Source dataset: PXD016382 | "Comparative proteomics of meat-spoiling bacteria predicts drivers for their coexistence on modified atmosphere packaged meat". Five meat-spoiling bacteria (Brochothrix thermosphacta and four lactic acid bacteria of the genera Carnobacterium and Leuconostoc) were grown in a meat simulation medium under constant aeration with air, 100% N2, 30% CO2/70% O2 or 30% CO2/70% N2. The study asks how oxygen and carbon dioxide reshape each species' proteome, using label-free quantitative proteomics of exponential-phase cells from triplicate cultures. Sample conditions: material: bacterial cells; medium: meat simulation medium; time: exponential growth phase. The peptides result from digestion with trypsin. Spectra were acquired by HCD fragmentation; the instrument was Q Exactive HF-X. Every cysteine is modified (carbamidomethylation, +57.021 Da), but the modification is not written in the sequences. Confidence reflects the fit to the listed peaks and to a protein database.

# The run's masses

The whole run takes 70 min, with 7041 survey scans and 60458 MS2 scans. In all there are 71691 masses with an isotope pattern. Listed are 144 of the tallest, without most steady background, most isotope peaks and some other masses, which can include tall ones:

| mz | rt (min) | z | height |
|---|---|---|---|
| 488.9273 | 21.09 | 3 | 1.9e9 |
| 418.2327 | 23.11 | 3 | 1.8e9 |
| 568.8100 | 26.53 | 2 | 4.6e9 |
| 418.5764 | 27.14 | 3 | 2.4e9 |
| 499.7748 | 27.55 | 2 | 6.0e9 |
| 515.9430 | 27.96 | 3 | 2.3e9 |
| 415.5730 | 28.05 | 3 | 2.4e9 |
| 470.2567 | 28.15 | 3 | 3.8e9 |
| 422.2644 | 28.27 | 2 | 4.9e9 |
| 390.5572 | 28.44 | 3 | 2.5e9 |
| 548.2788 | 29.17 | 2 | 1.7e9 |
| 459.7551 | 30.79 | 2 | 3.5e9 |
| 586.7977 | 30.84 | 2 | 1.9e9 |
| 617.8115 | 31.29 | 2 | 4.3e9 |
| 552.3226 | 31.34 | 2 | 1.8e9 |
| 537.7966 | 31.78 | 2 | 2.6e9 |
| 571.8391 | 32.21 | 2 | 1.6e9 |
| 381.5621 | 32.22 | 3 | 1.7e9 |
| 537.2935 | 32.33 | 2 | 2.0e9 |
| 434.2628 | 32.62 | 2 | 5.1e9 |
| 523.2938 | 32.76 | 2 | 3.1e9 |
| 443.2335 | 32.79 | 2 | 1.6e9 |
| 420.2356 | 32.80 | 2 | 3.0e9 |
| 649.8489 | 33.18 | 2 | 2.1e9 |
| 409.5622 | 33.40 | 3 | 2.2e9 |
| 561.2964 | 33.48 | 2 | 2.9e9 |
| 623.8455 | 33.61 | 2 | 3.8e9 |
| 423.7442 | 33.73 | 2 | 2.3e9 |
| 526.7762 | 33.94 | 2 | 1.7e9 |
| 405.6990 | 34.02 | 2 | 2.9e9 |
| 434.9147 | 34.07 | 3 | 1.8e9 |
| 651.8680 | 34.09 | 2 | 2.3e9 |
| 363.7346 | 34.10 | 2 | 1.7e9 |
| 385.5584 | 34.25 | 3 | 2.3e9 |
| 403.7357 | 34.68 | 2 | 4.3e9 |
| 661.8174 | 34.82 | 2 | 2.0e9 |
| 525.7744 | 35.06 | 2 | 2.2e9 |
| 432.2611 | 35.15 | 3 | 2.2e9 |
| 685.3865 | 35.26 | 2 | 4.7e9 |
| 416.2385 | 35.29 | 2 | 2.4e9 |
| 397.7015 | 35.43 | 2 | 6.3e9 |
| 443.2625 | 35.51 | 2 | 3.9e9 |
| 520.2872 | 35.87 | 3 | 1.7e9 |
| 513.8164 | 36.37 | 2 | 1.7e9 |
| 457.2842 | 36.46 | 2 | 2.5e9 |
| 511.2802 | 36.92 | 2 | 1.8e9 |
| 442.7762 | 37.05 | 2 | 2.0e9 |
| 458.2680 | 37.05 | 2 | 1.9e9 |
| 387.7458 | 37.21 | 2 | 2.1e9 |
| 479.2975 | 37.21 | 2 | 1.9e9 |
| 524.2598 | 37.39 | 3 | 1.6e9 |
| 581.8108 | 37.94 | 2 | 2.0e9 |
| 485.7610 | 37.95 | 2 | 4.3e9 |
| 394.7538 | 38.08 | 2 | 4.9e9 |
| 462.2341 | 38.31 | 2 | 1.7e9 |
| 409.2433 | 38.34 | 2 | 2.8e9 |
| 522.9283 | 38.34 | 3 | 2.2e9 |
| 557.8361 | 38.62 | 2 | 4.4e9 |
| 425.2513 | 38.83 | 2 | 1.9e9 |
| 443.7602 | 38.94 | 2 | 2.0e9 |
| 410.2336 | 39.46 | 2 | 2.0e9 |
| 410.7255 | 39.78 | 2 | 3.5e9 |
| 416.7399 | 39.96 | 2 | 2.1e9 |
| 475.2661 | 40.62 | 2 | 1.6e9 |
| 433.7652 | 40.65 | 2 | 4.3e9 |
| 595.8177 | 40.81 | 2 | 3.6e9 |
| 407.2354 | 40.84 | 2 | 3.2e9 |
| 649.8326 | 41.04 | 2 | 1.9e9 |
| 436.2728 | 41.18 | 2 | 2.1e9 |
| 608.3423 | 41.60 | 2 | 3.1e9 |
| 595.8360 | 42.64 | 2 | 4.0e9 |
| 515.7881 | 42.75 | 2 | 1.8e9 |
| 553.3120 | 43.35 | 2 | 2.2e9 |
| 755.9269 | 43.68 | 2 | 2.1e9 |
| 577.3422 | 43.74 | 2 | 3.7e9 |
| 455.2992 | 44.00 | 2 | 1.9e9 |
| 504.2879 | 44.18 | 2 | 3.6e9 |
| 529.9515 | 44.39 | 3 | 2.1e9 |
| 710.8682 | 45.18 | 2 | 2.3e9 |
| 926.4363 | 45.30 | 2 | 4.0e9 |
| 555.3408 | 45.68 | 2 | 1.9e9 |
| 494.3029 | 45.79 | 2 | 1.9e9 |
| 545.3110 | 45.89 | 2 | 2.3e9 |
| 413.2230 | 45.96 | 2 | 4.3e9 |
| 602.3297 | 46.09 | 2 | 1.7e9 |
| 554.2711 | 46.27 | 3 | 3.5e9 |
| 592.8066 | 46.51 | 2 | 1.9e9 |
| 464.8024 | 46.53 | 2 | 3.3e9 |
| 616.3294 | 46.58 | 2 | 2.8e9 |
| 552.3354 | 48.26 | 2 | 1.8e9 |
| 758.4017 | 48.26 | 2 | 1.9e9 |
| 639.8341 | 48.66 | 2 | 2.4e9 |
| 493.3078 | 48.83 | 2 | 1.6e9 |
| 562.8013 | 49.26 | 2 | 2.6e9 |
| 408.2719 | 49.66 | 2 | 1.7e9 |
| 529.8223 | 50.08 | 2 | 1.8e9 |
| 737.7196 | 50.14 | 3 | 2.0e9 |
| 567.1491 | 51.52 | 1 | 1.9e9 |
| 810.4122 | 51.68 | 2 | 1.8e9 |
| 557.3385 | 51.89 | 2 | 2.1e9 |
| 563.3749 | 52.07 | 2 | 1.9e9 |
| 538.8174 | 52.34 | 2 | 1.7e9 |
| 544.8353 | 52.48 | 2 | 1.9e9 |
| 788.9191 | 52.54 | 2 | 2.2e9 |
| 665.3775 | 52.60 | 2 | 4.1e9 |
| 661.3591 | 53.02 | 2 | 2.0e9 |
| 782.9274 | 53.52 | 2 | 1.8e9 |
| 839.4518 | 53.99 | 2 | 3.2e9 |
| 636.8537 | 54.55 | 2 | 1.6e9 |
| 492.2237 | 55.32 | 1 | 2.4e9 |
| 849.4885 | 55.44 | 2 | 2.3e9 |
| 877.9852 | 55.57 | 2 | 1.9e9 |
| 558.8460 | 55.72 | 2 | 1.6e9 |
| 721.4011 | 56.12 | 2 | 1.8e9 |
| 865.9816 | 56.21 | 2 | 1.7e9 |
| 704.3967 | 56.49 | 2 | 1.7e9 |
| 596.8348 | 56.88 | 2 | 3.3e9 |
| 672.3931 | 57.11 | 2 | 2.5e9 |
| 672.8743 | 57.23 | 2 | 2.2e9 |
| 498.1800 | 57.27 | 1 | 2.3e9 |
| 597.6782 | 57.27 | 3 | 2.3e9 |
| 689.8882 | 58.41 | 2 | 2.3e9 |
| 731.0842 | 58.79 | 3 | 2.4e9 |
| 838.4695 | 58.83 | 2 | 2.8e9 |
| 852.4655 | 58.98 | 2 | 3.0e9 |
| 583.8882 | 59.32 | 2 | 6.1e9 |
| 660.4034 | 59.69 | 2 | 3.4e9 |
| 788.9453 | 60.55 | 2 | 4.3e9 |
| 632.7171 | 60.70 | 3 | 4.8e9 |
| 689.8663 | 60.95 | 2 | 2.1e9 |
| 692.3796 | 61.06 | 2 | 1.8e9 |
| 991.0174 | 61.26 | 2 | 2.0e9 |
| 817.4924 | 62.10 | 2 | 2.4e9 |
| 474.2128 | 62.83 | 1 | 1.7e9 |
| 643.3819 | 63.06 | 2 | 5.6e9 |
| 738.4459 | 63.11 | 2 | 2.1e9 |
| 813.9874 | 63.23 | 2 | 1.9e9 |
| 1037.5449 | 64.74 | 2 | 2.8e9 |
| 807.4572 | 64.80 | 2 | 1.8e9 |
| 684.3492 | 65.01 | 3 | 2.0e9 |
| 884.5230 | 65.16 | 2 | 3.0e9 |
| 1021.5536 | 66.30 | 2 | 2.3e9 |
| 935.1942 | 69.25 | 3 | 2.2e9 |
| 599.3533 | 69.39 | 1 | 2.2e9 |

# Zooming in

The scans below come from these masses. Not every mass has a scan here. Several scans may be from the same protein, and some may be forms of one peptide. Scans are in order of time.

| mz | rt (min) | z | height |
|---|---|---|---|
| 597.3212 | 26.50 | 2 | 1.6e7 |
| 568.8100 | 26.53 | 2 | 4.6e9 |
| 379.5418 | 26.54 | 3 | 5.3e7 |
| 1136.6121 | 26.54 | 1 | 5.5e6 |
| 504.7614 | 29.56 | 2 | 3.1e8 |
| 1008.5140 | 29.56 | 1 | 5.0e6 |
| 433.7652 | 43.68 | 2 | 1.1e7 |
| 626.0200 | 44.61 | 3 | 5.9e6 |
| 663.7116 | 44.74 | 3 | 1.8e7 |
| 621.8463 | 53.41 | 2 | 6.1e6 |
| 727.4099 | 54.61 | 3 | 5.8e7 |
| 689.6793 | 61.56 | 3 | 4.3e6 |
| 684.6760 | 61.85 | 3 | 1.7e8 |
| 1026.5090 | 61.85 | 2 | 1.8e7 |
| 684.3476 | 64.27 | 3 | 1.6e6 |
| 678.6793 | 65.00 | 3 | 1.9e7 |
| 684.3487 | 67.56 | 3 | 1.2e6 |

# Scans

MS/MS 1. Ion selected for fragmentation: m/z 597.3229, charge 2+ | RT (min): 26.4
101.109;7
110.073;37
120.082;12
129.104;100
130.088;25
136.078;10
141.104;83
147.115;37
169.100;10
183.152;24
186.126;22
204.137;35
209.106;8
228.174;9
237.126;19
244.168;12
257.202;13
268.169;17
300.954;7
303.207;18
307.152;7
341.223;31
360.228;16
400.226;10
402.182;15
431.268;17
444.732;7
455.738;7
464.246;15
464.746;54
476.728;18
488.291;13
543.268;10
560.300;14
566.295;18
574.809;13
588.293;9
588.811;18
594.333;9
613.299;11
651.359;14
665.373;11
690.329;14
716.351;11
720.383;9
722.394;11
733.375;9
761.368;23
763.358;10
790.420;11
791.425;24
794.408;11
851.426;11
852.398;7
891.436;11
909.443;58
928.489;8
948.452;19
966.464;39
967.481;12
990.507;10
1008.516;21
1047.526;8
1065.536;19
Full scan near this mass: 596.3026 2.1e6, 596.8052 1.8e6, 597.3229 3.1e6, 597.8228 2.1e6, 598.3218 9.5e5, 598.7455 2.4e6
Identified fragments: nothing assigned
Candidates, best first: not identified

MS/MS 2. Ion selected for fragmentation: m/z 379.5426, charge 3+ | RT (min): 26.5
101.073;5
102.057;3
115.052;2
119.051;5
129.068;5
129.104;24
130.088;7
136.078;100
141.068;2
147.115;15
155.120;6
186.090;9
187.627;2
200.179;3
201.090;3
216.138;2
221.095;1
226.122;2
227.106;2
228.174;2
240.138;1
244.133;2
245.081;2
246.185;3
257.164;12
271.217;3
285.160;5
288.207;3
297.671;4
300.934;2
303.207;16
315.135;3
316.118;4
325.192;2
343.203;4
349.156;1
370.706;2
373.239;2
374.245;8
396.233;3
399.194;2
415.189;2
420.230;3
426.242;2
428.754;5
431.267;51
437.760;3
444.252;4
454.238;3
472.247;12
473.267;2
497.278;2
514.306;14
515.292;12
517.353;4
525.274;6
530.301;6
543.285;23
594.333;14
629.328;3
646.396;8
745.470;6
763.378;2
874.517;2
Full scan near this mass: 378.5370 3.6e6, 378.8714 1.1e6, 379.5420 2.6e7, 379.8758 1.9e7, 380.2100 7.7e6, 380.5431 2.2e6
Identified fragments:
m/z 147.115: y1 +K
m/z 246.185: y2 +V
m/z 303.207: y3 +G
m/z 374.245: y4 +A
m/z 187.627: y4²⁺
m/z 431.267: y5 +G
m/z 216.138: y5²⁺
m/z 594.333: y6 +Y
m/z 297.671: y6²⁺
m/z 228.174: b2 +KV
m/z 343.203: b3 +D
m/z 472.247: b4 +E
m/z 543.285: b5 +A
m/z 763.378: b7 +YG
m/z 129.104: y1-H2O
m/z 130.088: y1-NH3
m/z 325.192: b3-H2O
m/z 454.238: b4-H2O
m/z 525.274: b5-H2O
m/z 200.179: a2
m/z 444.252: a4
m/z 515.292: a5
m/z 101.073: internal-GA-CO
m/z 129.068: internal-GA
m/z 186.090: internal-GAG
m/z 201.090: internal-EA
m/z 221.095: internal-YG
m/z 245.081: internal-DE
m/z 285.160: internal-GAGV
m/z 316.118: internal-DEA
m/z 349.156: internal-YGAG
m/z 415.189: internal-VDEA
m/z 102.057: E immonium
m/z 136.078: Y immonium
Candidates, best first:
  KVDEAYGAGVK - 99%

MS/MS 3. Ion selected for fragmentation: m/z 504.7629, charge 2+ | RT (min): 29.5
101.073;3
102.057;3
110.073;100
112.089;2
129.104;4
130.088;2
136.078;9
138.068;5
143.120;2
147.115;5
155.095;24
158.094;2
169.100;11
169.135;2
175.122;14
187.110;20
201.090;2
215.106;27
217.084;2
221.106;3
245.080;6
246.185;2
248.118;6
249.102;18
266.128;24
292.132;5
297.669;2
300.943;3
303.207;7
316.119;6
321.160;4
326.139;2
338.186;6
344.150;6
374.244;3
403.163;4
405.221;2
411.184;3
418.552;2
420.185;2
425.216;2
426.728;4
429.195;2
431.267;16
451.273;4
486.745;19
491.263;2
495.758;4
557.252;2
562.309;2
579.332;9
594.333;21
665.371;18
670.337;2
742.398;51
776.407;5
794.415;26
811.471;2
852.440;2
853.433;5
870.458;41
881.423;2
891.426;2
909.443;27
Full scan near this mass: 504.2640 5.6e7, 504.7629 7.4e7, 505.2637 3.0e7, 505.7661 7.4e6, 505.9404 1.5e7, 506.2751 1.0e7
Compared with scan 2, the neutral mass is about 128.09 Da lighter. Recurring here: that scan's y1, y2, y3, y4, y5, y6 and y6²⁺. Moved by the same mass: that scan's b3 to 215.106 (b2 here), b4 to 344.150 (b3 here).
Identified fragments:
m/z 147.115: y1 +K
m/z 246.185: y2 +V
m/z 303.207: y3 +G
m/z 374.244: y4 +A
m/z 431.267: y5 +G
m/z 594.333: y6 +Y
m/z 297.669: y6²⁺
m/z 665.371: y7 +A
m/z 794.415: y8 +E
m/z 909.443: y9 +D
m/z 215.106: b2 +VD
m/z 344.150: b3 +E
m/z 129.104: y1-H2O
m/z 130.088: y1-NH3
m/z 776.407: y8-H2O
m/z 891.426: y9-H2O
m/z 326.139: b3-H2O
m/z 187.110: a2
m/z 495.758: precursor-H2O²⁺
m/z 292.132: internal-AYG
m/z 316.119: internal-DEA
m/z 102.057: E immonium
m/z 136.078: Y immonium
Candidates, best first:
  VDEAYGAGVK - 99%

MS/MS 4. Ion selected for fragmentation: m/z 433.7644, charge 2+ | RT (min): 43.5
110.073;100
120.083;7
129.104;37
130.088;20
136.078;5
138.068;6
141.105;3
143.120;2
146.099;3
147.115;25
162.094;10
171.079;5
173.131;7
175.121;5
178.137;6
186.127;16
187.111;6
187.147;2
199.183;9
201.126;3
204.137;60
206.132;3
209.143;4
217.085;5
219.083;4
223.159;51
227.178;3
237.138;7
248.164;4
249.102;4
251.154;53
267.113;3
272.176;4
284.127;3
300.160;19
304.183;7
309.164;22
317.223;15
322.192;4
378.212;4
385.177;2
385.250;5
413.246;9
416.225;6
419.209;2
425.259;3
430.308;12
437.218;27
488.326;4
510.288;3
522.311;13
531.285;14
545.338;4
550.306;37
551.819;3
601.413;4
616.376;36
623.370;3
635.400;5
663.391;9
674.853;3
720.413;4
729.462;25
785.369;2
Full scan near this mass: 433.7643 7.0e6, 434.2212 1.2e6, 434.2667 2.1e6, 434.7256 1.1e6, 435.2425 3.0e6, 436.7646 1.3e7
Identified fragments:
m/z 147.115: y1 +K
m/z 204.137: y2 +G
m/z 317.223: y3 +L
m/z 430.308: y4 +L
m/z 545.338: y5 +D
m/z 616.376: y6 +A
m/z 729.462: y7 +L
m/z 251.154: b2 +HL
m/z 322.192: b3 +A
m/z 437.218: b4 +D
m/z 550.306: b5 +L
m/z 663.391: b6 +L
m/z 720.413: b7 +G
m/z 129.104: y1-H2O
m/z 130.088: y1-NH3
m/z 186.127: y2-H2O
m/z 187.111: y2-NH3
m/z 304.183: b3-H2O
m/z 419.209: b4-H2O
m/z 223.159: a2
m/z 522.311: a5
m/z 635.400: a6
m/z 199.183: internal-LL-CO
m/z 227.178: internal-LL
m/z 300.160: internal-LAD
m/z 413.246: internal-LADL
m/z 110.073: H immonium
Candidates, best first:
  HLADLLGK - 99%

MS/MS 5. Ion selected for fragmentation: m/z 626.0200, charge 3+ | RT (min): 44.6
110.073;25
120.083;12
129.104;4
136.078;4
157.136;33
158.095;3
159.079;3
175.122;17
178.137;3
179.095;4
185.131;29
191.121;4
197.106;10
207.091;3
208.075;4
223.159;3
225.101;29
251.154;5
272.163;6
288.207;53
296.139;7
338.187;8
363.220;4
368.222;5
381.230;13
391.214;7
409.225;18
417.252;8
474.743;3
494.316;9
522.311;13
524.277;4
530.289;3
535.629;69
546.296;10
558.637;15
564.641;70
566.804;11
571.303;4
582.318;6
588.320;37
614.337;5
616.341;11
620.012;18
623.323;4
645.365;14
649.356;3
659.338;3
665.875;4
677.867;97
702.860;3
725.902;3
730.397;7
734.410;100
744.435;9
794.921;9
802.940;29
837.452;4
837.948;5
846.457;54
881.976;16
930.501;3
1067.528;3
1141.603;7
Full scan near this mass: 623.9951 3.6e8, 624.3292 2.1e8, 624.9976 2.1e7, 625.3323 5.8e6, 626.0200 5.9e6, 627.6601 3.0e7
Identified fragments:
m/z 175.122: y1 +R
m/z 288.207: y2 +L
m/z 417.252: y3 +E
m/z 546.296: y4 +E
m/z 645.365: y5 +V
m/z 744.435: y6 +V
m/z 930.501: y8 +GE
m/z 1141.603: y10 +PN
m/z 571.303: y10²⁺
m/z 649.356: y11²⁺ +R
m/z 677.867: y12²⁺ +G
m/z 734.410: y13²⁺ +L
m/z 802.940: y14²⁺ +H
m/z 535.629: y14³⁺
m/z 846.457: y15²⁺ +S
m/z 564.641: y15³⁺
m/z 881.976: y16²⁺ +A
m/z 588.320: y16³⁺
m/z 185.131: b2 +LA
m/z 272.163: b3 +S
m/z 409.225: b4 +H
m/z 522.311: b5 +L
m/z 368.222: b7²⁺ +GR
m/z 566.804: b11²⁺
m/z 616.341: b12²⁺ +V
m/z 665.875: b13²⁺ +V
m/z 730.397: b14²⁺ +E
m/z 794.921: b15²⁺ +E
m/z 158.095: y1-NH3
m/z 725.902: y13-NH3²⁺
m/z 837.452: y15-H2O²⁺
m/z 837.948: y15-NH3²⁺
m/z 391.214: b4-H2O
m/z 157.136: a2
m/z 381.230: a4
m/z 494.316: a5
m/z 620.012: precursor-H2O³⁺
m/z 159.079: internal-AS
m/z 197.106: internal-SH-CO
m/z 207.091: internal-SH-H2O
m/z 223.159: internal-HL-CO
m/z 225.101: internal-SH
m/z 251.154: internal-HL
m/z 296.139: internal-ASH
m/z 338.187: internal-SHL
m/z 110.073: H immonium
Candidates, best first:
  LASHLGRPNGEVVEELR - 90%

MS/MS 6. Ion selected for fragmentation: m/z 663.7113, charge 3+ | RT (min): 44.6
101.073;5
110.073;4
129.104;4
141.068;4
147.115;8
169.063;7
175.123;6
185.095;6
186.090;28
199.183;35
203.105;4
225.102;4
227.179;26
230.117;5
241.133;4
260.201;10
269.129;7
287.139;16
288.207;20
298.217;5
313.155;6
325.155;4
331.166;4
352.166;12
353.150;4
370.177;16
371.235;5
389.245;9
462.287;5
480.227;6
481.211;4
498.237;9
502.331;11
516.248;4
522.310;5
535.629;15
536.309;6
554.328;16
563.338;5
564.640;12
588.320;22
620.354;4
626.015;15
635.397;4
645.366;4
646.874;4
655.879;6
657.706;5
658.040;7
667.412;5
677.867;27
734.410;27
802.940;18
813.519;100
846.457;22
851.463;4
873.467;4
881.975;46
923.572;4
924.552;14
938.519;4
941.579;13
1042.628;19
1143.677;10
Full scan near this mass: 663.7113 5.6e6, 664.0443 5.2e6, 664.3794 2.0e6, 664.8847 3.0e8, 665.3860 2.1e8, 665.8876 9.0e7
Compared with scan 5, this peptide measures about 113.07 Da heavier. Shared peaks include scan 5's y5, y12²⁺, y13²⁺, y14²⁺, y15²⁺, y15³⁺, y16²⁺ and y16³⁺. Moved by the same mass, divided by the ion's charge: that scan's b4 to 522.310 (b5 here), b5 to 635.397 (b6 here), b15²⁺ to 851.463 (b16²⁺ here).
Identified fragments:
m/z 175.123: y1 +R
m/z 288.207: y2 +L
m/z 645.366: y5 +VEE
m/z 677.867: y12²⁺
m/z 734.410: y13²⁺ +L
m/z 802.940: y14²⁺ +H
m/z 846.457: y15²⁺ +S
m/z 564.640: y15³⁺
m/z 881.975: y16²⁺ +A
m/z 588.320: y16³⁺
m/z 938.519: y17²⁺ +L
m/z 626.015: y17³⁺
m/z 227.179: b2 +LL
m/z 298.217: b3 +A
m/z 522.310: b5 +SH
m/z 635.397: b6 +L
m/z 851.463: b16²⁺
m/z 199.183: a2
m/z 657.706: precursor-H2O³⁺
m/z 658.040: precursor-NH3³⁺
m/z 269.129: internal-PNG
m/z 110.073: H immonium
Candidates, best first:
  LLASHLGRPNGEVVEELR - 99%

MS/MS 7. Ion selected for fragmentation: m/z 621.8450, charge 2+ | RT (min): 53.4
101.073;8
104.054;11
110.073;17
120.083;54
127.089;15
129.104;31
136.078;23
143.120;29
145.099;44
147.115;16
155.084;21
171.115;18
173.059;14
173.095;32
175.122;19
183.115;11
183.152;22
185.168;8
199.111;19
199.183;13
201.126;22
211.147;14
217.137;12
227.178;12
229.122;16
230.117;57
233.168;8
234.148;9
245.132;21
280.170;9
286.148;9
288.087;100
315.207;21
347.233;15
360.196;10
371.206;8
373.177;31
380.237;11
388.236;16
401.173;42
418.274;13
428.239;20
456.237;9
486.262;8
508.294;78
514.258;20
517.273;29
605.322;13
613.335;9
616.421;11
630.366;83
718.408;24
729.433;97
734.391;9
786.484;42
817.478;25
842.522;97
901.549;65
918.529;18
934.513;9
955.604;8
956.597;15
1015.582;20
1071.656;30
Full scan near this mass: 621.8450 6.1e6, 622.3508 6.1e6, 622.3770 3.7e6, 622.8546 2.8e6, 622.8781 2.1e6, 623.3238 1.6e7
Identified fragments:
m/z 175.122: y1 +R
m/z 388.236: y3 +NV
m/z 630.366: y5 +LE
m/z 729.433: y6 +V
m/z 842.522: y7 +L
m/z 955.604: y8 +I
m/z 173.059: b2 +DG
m/z 288.087: b3 +D
m/z 401.173: b4 +I
m/z 514.258: b5 +L
m/z 371.206: y3-NH3
m/z 373.177: a4
m/z 486.262: a5
m/z 613.335: precursor-NH3²⁺
Candidates, best first:
  DGDILVLENVR - 99%

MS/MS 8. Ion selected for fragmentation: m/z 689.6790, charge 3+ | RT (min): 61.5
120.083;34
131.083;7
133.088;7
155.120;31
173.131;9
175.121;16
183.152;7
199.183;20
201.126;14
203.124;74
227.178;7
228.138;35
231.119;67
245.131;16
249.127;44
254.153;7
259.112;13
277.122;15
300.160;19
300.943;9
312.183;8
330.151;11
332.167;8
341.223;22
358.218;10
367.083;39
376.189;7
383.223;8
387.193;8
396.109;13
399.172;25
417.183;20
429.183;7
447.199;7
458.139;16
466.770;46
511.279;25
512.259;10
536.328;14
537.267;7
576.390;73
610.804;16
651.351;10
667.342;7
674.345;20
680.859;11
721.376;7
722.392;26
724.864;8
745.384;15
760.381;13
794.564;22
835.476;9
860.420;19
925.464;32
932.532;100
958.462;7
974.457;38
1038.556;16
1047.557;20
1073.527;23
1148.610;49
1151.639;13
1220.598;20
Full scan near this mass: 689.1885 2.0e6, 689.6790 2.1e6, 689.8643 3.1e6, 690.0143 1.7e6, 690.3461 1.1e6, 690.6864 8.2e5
Identified fragments: nothing assigned
Candidates, best first: no confident match

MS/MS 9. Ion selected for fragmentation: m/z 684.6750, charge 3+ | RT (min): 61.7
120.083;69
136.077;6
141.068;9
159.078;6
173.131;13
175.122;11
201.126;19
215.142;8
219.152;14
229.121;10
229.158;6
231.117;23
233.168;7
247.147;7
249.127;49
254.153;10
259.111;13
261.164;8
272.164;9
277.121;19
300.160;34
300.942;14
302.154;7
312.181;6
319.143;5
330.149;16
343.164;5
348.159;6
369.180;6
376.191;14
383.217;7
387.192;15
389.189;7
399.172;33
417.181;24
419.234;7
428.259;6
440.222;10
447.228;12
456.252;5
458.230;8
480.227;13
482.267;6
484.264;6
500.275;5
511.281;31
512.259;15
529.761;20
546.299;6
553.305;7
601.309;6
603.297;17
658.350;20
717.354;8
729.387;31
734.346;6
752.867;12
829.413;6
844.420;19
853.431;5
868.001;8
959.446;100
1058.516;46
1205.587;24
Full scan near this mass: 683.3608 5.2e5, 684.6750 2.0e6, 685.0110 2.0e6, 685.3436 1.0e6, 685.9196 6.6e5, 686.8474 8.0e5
Identified fragments:
m/z 175.122: y1 +R
m/z 312.181: y2 +H
m/z 383.217: y3 +A
m/z 511.281: y5 +GA
m/z 658.350: y6 +F
m/z 729.387: y7 +A
m/z 844.420: y8 +D
m/z 959.446: y9 +N(deam)
m/z 480.227: y9²⁺
m/z 1058.516: y10 +V
m/z 529.761: y10²⁺
m/z 1205.587: y11 +F
m/z 603.297: y11²⁺
m/z 717.354: y13²⁺ +DI
m/z 752.867: y14²⁺ +A
m/z 277.121: b2 +EF
m/z 348.159: b3 +A
m/z 734.346: b7
m/z 259.111: b2-H2O
m/z 330.149: b3-H2O
m/z 417.181: b4-H2O
m/z 601.309: b6-H2O
m/z 829.413: b8-H2O
m/z 249.127: a2
m/z 141.068: internal-AS-H2O
m/z 159.078: internal-AS
m/z 173.131: internal-SL-CO
m/z 201.126: internal-SL
m/z 219.152: internal-FV-CO
m/z 229.121: internal-DI
m/z 233.168: internal-IF-CO
m/z 247.147: internal-FV
m/z 254.153: internal-ASL-H2O
m/z 261.164: internal-IF
m/z 272.164: internal-ASL
m/z 300.160: internal-LAD
m/z 376.191: internal-DIF
m/z 387.192: internal-SLAD
m/z 419.234: internal-FASL
m/z 447.228: internal-ADIF
m/z 120.083: F immonium
Candidates, best first:
  EFASLADIFVN(deam)DAFGAAHR - 99%

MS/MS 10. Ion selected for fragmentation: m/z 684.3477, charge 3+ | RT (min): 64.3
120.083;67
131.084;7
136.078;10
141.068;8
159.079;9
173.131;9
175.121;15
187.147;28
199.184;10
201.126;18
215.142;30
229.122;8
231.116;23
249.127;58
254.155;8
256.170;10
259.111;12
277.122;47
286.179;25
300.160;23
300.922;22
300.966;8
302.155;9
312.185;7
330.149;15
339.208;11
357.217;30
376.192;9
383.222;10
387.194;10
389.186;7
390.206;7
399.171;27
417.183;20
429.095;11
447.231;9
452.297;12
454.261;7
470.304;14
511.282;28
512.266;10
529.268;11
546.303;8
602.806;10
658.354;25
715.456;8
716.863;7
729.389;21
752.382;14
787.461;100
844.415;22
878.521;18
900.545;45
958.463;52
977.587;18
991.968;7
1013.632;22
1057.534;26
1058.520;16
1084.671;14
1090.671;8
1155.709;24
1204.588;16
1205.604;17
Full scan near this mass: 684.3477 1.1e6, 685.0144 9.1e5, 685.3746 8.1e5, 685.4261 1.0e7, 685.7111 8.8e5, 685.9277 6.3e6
Relative to scan 9, the neutral mass is about 0.98 Da lighter. The peaks in common include scan 9's b2, y1, y2, y3, y5, y6, y7 and y8. Moved by the same mass, divided by the ion's charge: that scan's y9 to 958.463, y10 to 1057.534, y10²⁺ to 529.268, y11²⁺ to 602.806, y13²⁺ to 716.863.
Identified fragments:
m/z 175.121: y1 +R
m/z 312.185: y2 +H
m/z 383.222: y3 +A
m/z 454.261: y4 +A
m/z 511.282: y5 +G
m/z 658.354: y6 +F
m/z 729.389: y7 +A
m/z 844.415: y8 +D
m/z 958.463: y9 +N
m/z 1057.534: y10 +V
m/z 529.268: y10²⁺
m/z 602.806: y11²⁺ +F
m/z 716.863: y13²⁺ +DI
m/z 752.382: y14²⁺ +A
m/z 277.122: b2 +EF
m/z 259.111: b2-H2O
m/z 330.149: b3-H2O
m/z 417.183: b4-H2O
m/z 249.127: a2
m/z 300.160: internal-LAD
m/z 376.192: internal-DIF
m/z 387.194: internal-SLAD
m/z 447.231: internal-ADIF
m/z 120.083: F immonium
Candidates, best first:
  EFASLADIFVNDAFGAAHR - 99%

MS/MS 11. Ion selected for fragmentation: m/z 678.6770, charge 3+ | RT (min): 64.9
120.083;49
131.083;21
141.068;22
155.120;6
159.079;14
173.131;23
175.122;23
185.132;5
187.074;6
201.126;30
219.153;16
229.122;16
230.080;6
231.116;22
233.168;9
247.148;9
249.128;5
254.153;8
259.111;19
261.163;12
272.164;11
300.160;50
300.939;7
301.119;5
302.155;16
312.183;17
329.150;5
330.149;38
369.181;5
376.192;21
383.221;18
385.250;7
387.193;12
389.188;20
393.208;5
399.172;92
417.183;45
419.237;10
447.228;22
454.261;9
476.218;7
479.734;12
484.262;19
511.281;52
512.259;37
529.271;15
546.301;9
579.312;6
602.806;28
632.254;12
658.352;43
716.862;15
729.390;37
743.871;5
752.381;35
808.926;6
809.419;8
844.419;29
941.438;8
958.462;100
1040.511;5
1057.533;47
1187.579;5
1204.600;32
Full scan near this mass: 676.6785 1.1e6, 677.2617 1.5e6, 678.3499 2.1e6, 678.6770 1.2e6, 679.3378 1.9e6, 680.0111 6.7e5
Identified fragments: nothing assigned
Candidates, best first: unknown

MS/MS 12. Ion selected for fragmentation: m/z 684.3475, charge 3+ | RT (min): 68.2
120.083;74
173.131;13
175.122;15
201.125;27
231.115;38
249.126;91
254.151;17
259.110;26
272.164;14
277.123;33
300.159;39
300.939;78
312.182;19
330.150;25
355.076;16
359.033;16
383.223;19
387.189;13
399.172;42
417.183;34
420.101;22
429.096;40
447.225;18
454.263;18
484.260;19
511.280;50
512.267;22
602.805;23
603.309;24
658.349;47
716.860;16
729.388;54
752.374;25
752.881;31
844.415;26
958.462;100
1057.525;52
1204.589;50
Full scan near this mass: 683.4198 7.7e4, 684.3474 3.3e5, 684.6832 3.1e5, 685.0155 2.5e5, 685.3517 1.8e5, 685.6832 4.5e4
The same precursor as scan 10, but 4 min later. Recurring here: scan 10's y6, y7, y8, y9, y10, y11²⁺, y13²⁺ and y14²⁺.
Identified fragments:
m/z 175.122: y1 +R
m/z 312.182: y2 +H
m/z 383.223: y3 +A
m/z 454.263: y4 +A
m/z 511.280: y5 +G
m/z 658.349: y6 +F
m/z 729.388: y7 +A
m/z 844.415: y8 +D
m/z 958.462: y9 +N
m/z 1057.525: y10 +V
m/z 1204.589: y11 +F
m/z 602.805: y11²⁺
m/z 716.860: y13²⁺ +DI
m/z 752.374: y14²⁺ +A
m/z 277.123: b2 +EF
m/z 259.110: b2-H2O
m/z 330.150: b3-H2O
m/z 417.183: b4-H2O
m/z 249.126: a2
m/z 173.131: internal-SL-CO
m/z 201.125: internal-SL
m/z 254.151: internal-ASL-H2O
m/z 272.164: internal-ASL
m/z 300.159: internal-LAD
m/z 387.189: internal-SLAD
m/z 120.083: F immonium
m/z 603.309: y11²⁺ isotope
m/z 752.881: y14²⁺ isotope
Candidates, best first:
  EFASLADIFVNDAFGAAHR - 99%

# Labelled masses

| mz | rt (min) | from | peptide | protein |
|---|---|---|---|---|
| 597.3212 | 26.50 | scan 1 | not assigned | - |
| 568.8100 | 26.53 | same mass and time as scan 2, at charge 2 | KVDEAYGAGVK | pgk |
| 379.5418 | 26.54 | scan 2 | KVDEAYGAGVK | pgk |
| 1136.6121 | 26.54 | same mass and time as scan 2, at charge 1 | KVDEAYGAGVK | pgk |
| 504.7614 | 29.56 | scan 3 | VDEAYGAGVK | pgk |
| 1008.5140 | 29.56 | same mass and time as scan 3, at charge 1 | VDEAYGAGVK | pgk |
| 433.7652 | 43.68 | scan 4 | HLADLLGK | pgk |
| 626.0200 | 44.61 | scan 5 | LASHLGRPNGEVVEELR | pgk |
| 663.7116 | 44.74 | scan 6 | LLASHLGRPNGEVVEELR | pgk |
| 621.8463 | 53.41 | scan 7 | DGDILVLENVR | pgk |
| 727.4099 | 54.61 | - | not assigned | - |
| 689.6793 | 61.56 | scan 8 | not assigned | - |
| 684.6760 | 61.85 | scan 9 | EFASLADIFVN(deam)DAFGAAHR | pgk |
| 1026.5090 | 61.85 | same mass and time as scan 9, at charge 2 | EFASLADIFVN(deam)DAFGAAHR | pgk |
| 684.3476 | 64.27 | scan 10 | EFASLADIFVNDAFGAAHR | pgk |
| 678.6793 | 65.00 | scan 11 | not assigned | - |
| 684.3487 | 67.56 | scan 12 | EFASLADIFVNDAFGAAHR | pgk |

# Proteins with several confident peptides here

- Scans 2, 3, 4, 5, 6, 7, 9, 10 and 12: 7 peptides of Phosphoglycerate kinase (pgk, A0A1D2KJJ8). These scans cover residues 55-72, 79-86, 90-100, 108-118 and 133-151 of its 393 residues.